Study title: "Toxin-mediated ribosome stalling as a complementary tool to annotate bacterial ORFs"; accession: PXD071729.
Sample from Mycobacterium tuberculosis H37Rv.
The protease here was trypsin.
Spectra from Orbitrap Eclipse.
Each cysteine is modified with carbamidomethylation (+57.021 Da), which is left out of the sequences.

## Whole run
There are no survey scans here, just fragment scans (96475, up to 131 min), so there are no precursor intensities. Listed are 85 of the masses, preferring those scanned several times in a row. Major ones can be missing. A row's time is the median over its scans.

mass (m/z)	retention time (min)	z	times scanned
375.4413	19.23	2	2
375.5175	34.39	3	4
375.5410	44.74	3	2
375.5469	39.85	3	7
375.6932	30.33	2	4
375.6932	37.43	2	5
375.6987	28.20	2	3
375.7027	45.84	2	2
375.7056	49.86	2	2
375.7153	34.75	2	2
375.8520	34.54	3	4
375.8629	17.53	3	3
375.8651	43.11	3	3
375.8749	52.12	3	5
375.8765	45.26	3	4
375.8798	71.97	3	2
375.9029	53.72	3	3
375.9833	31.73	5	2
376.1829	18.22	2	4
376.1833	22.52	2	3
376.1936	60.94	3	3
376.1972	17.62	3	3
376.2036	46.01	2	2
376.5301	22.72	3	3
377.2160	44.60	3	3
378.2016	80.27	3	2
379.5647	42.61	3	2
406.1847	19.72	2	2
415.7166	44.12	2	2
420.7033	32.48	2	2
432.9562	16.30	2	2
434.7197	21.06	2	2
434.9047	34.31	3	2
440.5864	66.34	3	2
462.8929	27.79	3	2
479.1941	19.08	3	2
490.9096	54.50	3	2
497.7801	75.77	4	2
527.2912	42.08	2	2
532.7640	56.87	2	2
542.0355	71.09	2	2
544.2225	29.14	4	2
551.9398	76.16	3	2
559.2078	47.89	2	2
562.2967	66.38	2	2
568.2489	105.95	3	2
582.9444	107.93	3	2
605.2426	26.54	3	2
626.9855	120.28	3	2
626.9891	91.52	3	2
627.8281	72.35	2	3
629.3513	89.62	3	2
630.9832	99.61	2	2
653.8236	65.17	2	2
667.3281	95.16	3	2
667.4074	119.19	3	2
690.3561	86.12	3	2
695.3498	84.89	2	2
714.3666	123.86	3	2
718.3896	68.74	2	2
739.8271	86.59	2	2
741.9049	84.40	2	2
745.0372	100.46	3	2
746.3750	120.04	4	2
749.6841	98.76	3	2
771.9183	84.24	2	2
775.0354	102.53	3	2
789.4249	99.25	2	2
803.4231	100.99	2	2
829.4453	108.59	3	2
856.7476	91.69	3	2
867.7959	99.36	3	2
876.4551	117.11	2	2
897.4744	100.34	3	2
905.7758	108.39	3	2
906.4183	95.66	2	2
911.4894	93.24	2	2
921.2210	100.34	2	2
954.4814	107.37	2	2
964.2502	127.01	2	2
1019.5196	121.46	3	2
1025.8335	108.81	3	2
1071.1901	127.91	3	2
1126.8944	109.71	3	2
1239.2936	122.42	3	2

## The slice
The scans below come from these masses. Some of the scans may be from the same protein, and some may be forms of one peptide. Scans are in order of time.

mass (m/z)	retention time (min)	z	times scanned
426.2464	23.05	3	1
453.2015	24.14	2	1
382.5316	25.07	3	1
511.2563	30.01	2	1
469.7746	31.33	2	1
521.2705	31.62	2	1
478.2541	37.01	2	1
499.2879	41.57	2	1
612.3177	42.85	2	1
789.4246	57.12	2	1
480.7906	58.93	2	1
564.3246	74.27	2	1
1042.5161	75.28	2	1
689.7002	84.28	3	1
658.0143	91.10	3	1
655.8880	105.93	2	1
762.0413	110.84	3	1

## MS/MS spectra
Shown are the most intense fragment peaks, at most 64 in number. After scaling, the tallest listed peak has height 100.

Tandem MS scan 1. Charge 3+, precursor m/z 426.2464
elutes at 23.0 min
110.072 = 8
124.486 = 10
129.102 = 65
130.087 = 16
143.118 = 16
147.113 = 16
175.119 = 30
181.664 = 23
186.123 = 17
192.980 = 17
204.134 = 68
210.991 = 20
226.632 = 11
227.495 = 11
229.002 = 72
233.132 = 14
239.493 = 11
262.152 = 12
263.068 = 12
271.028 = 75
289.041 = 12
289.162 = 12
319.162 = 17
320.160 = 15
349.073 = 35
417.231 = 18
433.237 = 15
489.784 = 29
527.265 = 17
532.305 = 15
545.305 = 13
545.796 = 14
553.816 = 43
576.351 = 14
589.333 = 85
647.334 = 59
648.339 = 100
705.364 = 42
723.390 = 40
Sequence: VAQVRPVAGHSR (confident, 99%)
Labelled peaks:
| m/z | ion |
|---|---|
| 175.119 | y1 |
| 262.152 | y2 |
| 527.265 | y5 |
| 723.390 | y7 |
| 489.784 | y9++ |
| 553.816 | y10++ |
| 589.333 | y11++ |
| 545.305 | y10-NH3++ |
| 143.118 | a2 |
| 110.072 | imm H |

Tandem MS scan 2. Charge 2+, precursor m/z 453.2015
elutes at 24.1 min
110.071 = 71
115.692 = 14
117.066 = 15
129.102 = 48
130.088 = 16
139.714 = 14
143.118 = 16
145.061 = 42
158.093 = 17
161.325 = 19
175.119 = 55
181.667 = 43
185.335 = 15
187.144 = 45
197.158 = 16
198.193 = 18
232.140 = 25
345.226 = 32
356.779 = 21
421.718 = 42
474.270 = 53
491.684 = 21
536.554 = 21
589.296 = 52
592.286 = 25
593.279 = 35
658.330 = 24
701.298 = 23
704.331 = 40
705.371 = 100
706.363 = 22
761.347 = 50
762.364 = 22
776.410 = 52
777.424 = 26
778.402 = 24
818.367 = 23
Sequence: SGGDDELGR (confident, 99%)
Labelled peaks:
| m/z | ion |
|---|---|
| 175.119 | y1 |
| 232.140 | y2 |
| 345.226 | y3 |
| 474.270 | y4 |
| 589.296 | y5 |
| 704.331 | y6 |
| 761.347 | y7 |
| 818.367 | y8 |
| 145.061 | b2 |
| 158.093 | y1-NH3 |
| 117.066 | a2 |

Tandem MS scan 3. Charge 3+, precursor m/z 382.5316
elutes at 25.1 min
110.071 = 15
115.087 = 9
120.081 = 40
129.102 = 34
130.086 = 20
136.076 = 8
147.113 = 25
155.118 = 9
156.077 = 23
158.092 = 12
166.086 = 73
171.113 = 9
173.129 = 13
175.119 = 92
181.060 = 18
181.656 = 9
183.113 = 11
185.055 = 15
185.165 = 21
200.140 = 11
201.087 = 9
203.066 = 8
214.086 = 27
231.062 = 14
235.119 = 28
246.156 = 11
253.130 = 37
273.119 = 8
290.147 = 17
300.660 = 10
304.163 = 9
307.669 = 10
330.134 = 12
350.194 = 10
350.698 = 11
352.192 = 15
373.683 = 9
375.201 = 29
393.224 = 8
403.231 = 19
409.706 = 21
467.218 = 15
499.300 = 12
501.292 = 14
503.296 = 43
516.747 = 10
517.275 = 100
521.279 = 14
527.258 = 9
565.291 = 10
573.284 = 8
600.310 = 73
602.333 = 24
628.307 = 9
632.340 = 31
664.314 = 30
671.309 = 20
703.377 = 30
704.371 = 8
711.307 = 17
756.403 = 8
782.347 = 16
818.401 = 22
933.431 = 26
Sequence: IVDDAEKAER (confident, 99%)
Labelled peaks:
| m/z | ion |
|---|---|
| 175.119 | y1 |
| 304.163 | y2 |
| 375.201 | y3 |
| 503.296 | y4 |
| 632.340 | y5 |
| 703.377 | y6 |
| 352.192 | y6++ |
| 818.401 | y7 |
| 409.706 | y7++ |
| 933.431 | y8 |
| 467.218 | y8++ |
| 158.092 | y1-NH3 |
| 307.669 | y5-H2O++ |
| 185.165 | a2 |
| 330.134 | int. VDD |

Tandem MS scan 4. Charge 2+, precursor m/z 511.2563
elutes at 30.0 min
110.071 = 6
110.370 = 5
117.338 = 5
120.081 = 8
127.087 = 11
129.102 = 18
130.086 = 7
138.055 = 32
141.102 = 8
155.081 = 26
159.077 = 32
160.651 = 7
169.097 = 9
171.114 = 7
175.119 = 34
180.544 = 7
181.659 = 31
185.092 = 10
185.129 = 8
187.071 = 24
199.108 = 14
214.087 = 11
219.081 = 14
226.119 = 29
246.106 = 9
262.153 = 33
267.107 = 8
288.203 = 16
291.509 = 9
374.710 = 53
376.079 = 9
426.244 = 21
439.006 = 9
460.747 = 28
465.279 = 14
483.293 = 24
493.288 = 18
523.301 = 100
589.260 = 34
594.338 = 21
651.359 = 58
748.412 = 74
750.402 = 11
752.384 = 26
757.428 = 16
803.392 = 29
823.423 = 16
Sequence: DASPGAPPGPR (confident, 99%)
Labelled peaks:
| m/z | ion |
|---|---|
| 175.119 | y1 |
| 426.244 | y4 |
| 523.301 | y5 |
| 262.153 | y5++ |
| 594.338 | y6 |
| 651.359 | y7 |
| 748.412 | y8 |
| 374.710 | y8++ |
| 187.071 | b2 |
| 159.077 | a2 |
| 246.106 | a3 |
| 127.087 | int. PG-CO |
| 141.102 | int. AP-CO |
| 155.081 | int. PG |
| 169.097 | int. AP |
| 185.092 | int. SP |
| 226.119 | int. PGA |

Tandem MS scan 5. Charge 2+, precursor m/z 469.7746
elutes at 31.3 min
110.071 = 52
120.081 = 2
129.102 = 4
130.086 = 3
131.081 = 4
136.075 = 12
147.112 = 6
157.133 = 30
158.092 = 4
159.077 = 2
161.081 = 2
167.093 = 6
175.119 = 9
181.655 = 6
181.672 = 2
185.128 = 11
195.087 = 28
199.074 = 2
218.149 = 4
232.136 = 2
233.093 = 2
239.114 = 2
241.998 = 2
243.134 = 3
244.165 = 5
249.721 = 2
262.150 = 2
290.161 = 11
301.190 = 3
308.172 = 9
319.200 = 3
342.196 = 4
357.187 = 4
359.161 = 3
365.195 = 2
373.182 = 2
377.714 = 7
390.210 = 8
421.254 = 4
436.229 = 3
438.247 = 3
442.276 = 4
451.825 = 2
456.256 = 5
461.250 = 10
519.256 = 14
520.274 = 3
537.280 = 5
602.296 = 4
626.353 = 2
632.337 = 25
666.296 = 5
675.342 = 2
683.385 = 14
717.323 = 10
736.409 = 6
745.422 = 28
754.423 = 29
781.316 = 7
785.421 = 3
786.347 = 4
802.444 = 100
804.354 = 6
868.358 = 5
Sequence: ALAGGLHTAK (confident, 99%)
Labelled peaks:
| m/z | ion |
|---|---|
| 147.112 | y1 |
| 218.149 | y2 |
| 319.200 | y3 |
| 456.256 | y4 |
| 626.353 | y6 |
| 683.385 | y7 |
| 342.196 | y7++ |
| 754.423 | y8 |
| 377.714 | y8++ |
| 185.128 | b2 |
| 129.102 | y1-H2O |
| 130.086 | y1-NH3 |
| 301.190 | y3-H2O |
| 438.247 | y4-H2O |
| 736.409 | y8-H2O |
| 157.133 | a2 |
| 365.195 | int. GGLH |
| 110.071 | imm H |
Further peaks fit a co-eluting peptide: HGLLEQSR/2 at m/z 470.25, with y1 175.119, b2 195.087, y2 262.150, b3 308.172, y3 390.210, b4 421.254, y4 519.256, y5 632.337, y6 745.422, y7 802.444

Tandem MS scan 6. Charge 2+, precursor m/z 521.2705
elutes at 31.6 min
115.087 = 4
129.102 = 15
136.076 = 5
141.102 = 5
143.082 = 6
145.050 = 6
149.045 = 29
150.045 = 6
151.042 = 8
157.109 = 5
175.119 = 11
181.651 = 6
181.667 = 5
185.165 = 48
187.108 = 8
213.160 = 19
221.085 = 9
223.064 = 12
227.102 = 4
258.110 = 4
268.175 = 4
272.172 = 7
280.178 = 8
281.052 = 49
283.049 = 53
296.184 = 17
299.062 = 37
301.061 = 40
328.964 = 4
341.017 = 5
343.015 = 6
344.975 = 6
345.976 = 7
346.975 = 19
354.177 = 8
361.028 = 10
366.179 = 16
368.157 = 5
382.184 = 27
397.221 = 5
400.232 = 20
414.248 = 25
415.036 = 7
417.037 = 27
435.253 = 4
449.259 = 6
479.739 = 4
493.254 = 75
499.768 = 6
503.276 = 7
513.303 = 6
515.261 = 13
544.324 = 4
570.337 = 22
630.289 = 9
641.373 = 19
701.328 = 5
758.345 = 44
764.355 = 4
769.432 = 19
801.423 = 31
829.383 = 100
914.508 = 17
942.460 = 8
Sequence: VLAGADDQPR (confident, 99%)
Labelled peaks:
| m/z | ion |
|---|---|
| 175.119 | y1 |
| 272.172 | y2 |
| 400.232 | y3 |
| 515.261 | y4 |
| 630.289 | y5 |
| 701.328 | y6 |
| 758.345 | y7 |
| 829.383 | y8 |
| 942.460 | y9 |
| 213.160 | b2 |
| 157.109 | y1-H2O |
| 185.165 | a2 |
Further peaks fit a co-eluting peptide: AAEGAAGVPAAR/2 at m/z 520.78, with b2 143.082, y4 414.248, y6 570.337, y7 641.373, y9 769.432

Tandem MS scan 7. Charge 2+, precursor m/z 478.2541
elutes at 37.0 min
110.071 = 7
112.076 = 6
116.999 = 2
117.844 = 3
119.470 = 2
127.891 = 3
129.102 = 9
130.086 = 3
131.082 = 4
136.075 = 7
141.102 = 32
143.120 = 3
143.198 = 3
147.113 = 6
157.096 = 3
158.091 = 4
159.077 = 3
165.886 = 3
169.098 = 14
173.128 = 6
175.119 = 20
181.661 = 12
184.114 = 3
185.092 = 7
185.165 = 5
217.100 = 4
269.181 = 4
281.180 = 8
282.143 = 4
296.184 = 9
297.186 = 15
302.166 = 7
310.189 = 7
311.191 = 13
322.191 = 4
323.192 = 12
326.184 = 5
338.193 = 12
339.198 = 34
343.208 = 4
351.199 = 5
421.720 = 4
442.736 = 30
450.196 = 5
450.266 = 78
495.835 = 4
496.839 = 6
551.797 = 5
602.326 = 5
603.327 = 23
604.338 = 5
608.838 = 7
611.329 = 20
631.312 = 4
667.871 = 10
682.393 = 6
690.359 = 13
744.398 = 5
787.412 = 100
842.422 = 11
Sequence: APPSPYPAR (confident, 99%)
Labelled peaks:
| m/z | ion |
|---|---|
| 175.119 | y1 |
| 343.208 | y3 |
| 603.327 | y5 |
| 302.166 | y5++ |
| 690.359 | y6 |
| 787.412 | y7 |
| 442.736 | y8++ |
| 169.098 | b2 |
| 158.091 | y1-NH3 |
| 326.184 | y3-NH3 |
| 141.102 | a2 |
| 282.143 | int. PPS |
| 136.075 | imm Y |

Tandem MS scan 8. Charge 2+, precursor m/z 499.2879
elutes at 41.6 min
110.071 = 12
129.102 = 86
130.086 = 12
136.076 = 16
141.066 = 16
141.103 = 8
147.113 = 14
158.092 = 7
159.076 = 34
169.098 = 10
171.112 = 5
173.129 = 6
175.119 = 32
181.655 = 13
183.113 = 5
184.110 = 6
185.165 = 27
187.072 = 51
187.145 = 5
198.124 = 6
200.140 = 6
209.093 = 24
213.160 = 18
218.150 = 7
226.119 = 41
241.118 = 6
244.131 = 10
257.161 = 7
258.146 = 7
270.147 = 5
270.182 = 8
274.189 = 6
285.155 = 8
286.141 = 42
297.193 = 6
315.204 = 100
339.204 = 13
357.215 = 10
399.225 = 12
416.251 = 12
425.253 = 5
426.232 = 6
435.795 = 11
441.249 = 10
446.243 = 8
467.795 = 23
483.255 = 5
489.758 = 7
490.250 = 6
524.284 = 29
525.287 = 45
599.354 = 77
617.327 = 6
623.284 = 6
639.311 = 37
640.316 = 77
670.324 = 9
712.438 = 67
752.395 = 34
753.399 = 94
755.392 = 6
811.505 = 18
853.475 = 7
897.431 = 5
Sequence: VDAIVIDPR (likely, 80%)
Labelled peaks:
| m/z | ion |
|---|---|
| 175.119 | y1 |
| 599.354 | y5 |
| 712.438 | y6 |
| 286.141 | b3 |
| 399.225 | b4 |
| 158.092 | y1-NH3 |
| 483.255 | y4-NH3 |
| 258.146 | a3 |

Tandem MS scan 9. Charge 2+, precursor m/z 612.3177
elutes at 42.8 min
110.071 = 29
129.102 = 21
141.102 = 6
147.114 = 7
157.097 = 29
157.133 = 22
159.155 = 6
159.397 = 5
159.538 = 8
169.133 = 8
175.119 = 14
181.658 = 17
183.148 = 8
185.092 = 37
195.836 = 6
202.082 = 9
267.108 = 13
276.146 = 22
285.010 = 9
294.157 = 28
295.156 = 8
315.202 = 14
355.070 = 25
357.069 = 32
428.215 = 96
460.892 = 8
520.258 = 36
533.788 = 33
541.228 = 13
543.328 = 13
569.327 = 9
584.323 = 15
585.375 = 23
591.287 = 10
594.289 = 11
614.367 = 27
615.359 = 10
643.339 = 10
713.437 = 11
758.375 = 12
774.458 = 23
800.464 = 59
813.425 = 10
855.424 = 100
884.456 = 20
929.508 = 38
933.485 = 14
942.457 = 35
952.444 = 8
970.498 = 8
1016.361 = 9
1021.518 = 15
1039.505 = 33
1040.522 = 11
Sequence: ALPSPDEQAPAK (confident, 99%)
Labelled peaks:
| m/z | ion |
|---|---|
| 147.114 | y1 |
| 315.202 | y3 |
| 643.339 | y6 |
| 758.375 | y7 |
| 855.424 | y8 |
| 428.215 | y8++ |
| 942.457 | y9 |
| 1039.505 | y10 |
| 520.258 | y10++ |
| 129.102 | y1-H2O |
| 157.133 | a2 |
| 541.228 | int. PDEQA |

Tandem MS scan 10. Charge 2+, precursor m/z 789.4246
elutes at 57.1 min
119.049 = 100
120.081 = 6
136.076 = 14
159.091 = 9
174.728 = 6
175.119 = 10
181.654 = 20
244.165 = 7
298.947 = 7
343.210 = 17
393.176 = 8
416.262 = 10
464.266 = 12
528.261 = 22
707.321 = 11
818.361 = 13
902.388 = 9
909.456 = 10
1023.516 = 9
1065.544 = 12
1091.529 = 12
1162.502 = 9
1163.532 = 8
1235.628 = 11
Sequence: AATVGIGVVAHGSDPAR (probable, 90%)
Labelled peaks:
| m/z | ion |
|---|---|
| 175.119 | y1 |
| 343.210 | y3 |
| 909.456 | y9 |
| 1065.544 | y11 |
| 1235.628 | b14 |

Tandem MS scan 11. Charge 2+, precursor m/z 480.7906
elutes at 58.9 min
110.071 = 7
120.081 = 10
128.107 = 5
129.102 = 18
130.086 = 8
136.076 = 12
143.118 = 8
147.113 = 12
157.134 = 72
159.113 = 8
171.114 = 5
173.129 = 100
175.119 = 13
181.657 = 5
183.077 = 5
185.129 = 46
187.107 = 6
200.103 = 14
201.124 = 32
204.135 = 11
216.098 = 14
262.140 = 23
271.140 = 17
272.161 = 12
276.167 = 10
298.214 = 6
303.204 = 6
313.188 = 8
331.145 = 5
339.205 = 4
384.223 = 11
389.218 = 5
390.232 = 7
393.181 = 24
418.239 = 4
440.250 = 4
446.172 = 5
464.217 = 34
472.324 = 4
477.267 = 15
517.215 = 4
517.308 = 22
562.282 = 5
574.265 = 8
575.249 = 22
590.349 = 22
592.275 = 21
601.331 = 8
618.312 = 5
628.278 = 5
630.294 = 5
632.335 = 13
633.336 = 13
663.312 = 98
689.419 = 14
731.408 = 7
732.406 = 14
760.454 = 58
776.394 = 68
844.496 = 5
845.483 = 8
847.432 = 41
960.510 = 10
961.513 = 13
Sequence: TVAVLSSVGK (confident, 99%)
Labelled peaks:
| m/z | ion |
|---|---|
| 147.113 | y1 |
| 204.135 | y2 |
| 303.204 | y3 |
| 390.232 | y4 |
| 477.267 | y5 |
| 590.349 | y6 |
| 689.419 | y7 |
| 760.454 | y8 |
| 201.124 | b2 |
| 272.161 | b3 |
| 129.102 | y1-H2O |
| 130.086 | y1-NH3 |
| 187.107 | y2-NH3 |
| 173.129 | a2 |
Further peaks fit a co-eluting peptide: LAIAQAMDK/2 at m/z 480.76, with b2 185.129, y2 262.140, b3 298.214, y3 393.181, y4 464.217, y5 592.275, y6 663.312, y7 776.394, y8 847.432

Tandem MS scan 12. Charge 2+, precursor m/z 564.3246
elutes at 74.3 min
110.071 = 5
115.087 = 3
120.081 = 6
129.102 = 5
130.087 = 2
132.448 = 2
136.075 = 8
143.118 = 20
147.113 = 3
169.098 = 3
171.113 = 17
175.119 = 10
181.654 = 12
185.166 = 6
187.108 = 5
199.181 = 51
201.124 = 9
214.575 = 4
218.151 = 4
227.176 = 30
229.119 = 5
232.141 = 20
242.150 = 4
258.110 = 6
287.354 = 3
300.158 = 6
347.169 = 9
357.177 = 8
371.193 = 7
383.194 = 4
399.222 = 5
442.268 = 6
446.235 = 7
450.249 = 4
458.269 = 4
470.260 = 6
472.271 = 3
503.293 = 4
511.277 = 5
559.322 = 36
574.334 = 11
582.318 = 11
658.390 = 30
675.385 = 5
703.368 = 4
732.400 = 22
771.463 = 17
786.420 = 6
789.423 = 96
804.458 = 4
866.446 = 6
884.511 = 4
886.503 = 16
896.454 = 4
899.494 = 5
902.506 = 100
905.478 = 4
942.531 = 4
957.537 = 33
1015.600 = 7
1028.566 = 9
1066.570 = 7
Sequence: VAADLVLVDGR (confident, 99%)
Labelled peaks:
| m/z | ion |
|---|---|
| 175.119 | y1 |
| 232.141 | y2 |
| 347.169 | y3 |
| 446.235 | y4 |
| 559.322 | y5 |
| 658.390 | y6 |
| 771.463 | y7 |
| 886.503 | y8 |
| 957.537 | y9 |
| 1028.566 | y10 |
| 171.113 | b2 |
| 242.150 | b3 |
| 357.177 | b4 |
| 470.260 | b5 |
| 143.118 | a2 |
| 442.268 | a5 |
| 258.110 | int. AAD |
| 300.158 | int. ADL |
| 371.193 | int. AADL |
| 399.222 | int. ADLV |
Further peaks fit a co-eluting peptide: LLLGGTANLTR/2 at m/z 564.84, with b2 227.176, y4 503.293, y5 574.334, y7 732.400, y8 789.423, y9 902.506

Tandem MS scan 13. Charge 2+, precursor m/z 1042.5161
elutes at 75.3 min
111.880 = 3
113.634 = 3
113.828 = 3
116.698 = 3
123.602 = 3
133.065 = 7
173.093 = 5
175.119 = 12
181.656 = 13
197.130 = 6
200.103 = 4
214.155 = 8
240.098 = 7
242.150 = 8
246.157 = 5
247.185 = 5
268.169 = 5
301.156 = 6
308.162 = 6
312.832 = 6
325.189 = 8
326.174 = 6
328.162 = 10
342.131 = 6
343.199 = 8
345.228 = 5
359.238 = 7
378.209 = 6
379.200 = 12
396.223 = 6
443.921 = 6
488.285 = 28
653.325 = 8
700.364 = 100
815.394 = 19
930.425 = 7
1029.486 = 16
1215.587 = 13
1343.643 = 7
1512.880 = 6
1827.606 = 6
Sequence: QLTAQQAQSVVDDPDEIAR (confident, 99%)
Labelled peaks:
| m/z | ion |
|---|---|
| 175.119 | y1 |
| 246.157 | y2 |
| 359.238 | y3 |
| 488.285 | y4 |
| 700.364 | y6 |
| 815.394 | y7 |
| 930.425 | y8 |
| 1029.486 | y9 |
| 1215.587 | y11 |
| 1343.643 | y12 |
| 242.150 | b2 |
| 343.199 | b3 |
| 325.189 | b3-H2O |
| 326.174 | b3-NH3 |
| 396.223 | b4-H2O |
| 653.325 | b6-NH3 |
| 214.155 | a2 |
| 173.093 | int. TA |
| 200.103 | int. AQ |
| 328.162 | int. AQQ |
| 342.131 | int. PDE |

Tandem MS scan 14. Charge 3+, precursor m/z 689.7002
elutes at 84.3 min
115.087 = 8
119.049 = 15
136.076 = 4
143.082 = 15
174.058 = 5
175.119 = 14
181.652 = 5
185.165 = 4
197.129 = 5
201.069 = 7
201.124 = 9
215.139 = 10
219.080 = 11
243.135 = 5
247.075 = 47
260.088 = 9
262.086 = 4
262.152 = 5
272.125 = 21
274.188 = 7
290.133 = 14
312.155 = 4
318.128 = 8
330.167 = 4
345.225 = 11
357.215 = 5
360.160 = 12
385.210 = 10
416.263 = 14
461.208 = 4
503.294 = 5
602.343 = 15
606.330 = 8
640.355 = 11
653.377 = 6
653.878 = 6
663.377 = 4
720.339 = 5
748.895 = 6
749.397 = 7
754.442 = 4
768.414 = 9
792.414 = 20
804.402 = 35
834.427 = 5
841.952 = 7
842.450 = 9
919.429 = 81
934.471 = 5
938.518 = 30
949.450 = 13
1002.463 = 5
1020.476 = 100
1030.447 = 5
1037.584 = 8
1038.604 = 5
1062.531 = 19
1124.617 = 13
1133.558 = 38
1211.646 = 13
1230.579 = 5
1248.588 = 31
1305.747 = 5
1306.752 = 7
Sequence: AAELVSGDLSSVGLQHQLSR (confident, 99%)
Labelled peaks:
| m/z | ion |
|---|---|
| 175.119 | y1 |
| 262.152 | y2 |
| 503.294 | y4 |
| 640.355 | y5 |
| 768.414 | y6 |
| 938.518 | y8 |
| 1037.584 | y9 |
| 1124.617 | y10 |
| 1211.646 | y11 |
| 606.330 | y11++ |
| 748.895 | y14++ |
| 792.414 | y15++ |
| 841.952 | y16++ |
| 143.082 | b2 |
| 272.125 | b3 |
| 385.210 | b4 |
| 115.087 | a2 |
| 357.215 | a4 |
| 260.088 | int. SGD |
| 749.397 | y14++ iso1 |
| 842.450 | y16++ iso1 |

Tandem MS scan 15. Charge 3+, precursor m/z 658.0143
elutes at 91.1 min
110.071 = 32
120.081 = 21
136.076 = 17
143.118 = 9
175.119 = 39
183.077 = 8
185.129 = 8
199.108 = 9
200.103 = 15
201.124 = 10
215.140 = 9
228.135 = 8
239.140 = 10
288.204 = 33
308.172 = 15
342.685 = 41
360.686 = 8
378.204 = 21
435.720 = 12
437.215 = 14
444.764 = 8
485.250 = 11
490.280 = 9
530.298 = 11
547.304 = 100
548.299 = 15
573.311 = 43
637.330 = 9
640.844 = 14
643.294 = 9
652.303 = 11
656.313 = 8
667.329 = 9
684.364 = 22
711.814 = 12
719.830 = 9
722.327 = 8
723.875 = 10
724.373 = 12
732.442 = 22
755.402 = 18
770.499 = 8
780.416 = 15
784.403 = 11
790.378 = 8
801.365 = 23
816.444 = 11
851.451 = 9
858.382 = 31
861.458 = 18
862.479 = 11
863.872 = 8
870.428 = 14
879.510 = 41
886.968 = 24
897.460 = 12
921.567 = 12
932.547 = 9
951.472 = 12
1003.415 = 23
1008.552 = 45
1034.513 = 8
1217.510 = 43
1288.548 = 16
Sequence: AQAAALLADLHEHDLDIR (confident, 99%)
Labelled peaks:
| m/z | ion |
|---|---|
| 175.119 | y1 |
| 288.204 | y2 |
| 1034.513 | y8 |
| 667.329 | y11++ |
| 723.875 | y12++ |
| 780.416 | y13++ |
| 851.451 | y15++ |
| 886.968 | y16++ |
| 200.103 | b2 |
| 183.077 | b2-NH3 |
| 110.071 | imm H |
| 724.373 | y12++ iso1 |
Further peaks fit a co-eluting peptide: GLHEFFTPVLR/2 at m/z 658.36, with b3 308.172, b4 437.215, y6 732.442, y7 879.510, y8 1008.552

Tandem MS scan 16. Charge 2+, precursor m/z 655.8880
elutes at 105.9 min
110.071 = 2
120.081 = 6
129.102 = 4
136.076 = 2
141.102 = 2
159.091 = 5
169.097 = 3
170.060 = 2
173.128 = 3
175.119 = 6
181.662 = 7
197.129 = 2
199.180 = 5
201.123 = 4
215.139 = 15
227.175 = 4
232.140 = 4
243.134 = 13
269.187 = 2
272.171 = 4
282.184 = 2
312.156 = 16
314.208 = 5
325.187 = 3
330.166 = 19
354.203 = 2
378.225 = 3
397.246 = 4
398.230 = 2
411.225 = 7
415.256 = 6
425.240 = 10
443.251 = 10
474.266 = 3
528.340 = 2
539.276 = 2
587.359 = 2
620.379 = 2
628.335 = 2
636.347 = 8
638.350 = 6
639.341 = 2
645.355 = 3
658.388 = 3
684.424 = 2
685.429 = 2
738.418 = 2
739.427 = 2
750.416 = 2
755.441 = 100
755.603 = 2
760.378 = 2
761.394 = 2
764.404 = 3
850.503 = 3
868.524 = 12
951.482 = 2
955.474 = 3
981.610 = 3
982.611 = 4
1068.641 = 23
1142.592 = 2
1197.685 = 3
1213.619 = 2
Sequence: IESLLPAILEGR (confident, 99%)
Labelled peaks:
| m/z | ion |
|---|---|
| 175.119 | y1 |
| 232.140 | y2 |
| 474.266 | y4 |
| 658.388 | y6 |
| 755.441 | y7 |
| 378.225 | y7++ |
| 868.524 | y8 |
| 981.610 | y9 |
| 1068.641 | y10 |
| 1197.685 | y11 |
| 243.134 | b2 |
| 330.166 | b3 |
| 443.251 | b4 |
| 738.418 | y7-NH3 |
| 312.156 | b3-H2O |
| 425.240 | b4-H2O |
| 215.139 | a2 |
| 415.256 | a4 |
| 141.102 | int. PA-CO |
| 169.097 | int. PA |
| 173.128 | int. SL-CO |
| 199.180 | int. LL-CO |
| 201.123 | int. SL |
| 227.175 | int. LL |
| 314.208 | int. SLL |

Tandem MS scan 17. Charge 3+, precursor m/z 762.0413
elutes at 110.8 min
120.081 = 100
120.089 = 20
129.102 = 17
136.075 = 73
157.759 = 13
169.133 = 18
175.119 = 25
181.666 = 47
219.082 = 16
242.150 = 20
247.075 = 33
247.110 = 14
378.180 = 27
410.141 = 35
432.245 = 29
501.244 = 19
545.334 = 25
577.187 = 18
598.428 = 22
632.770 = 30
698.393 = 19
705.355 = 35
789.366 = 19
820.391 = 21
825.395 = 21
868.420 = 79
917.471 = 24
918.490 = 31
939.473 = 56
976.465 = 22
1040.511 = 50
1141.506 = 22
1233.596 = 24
Sequence: unassigned

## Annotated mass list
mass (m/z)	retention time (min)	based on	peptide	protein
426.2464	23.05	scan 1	VAQVRPVAGHSR	ctpH
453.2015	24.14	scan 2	SGGDDELGR	ctpH
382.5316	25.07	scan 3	IVDDAEKAER	ctpH
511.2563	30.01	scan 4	DASPGAPPGPR	ctpH
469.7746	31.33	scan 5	ALAGGLHTAK	ctpH
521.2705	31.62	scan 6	VLAGADDQPR	ctpH
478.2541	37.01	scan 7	APPSPYPAR	ctpH
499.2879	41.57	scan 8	VDAIVIDPR (uncertain)	ctpH, if the peptide is right
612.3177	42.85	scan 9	ALPSPDEQAPAK	ctpH
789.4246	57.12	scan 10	AATVGIGVVAHGSDPAR	ctpH
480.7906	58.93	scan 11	TVAVLSSVGK	ctpH
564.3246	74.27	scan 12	VAADLVLVDGR	ctpH
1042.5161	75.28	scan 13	QLTAQQAQSVVDDPDEIAR	ctpH
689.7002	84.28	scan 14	AAELVSGDLSSVGLQHQLSR	ctpH
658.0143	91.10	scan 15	AQAAALLADLHEHDLDIR	ctpH
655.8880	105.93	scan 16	IESLLPAILEGR	ctpH
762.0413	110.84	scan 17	unknown	-

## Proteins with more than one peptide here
- Scans 1, 2, 3, 4, 5, 6, 7, 9, 10, 11, 12, 13, 14, 15 and 16: 15 peptides of Probable cation-transporting ATPase I (ctpH, P96271). These scans cover residues 83-91, 132-141, 508-517, 639-669, 756-765, 860-879, 977-988, 1098-1116, 1136-1153, 1240-1279 and 1489-1499 of its 1539 residues. Scan 8 may belong here too.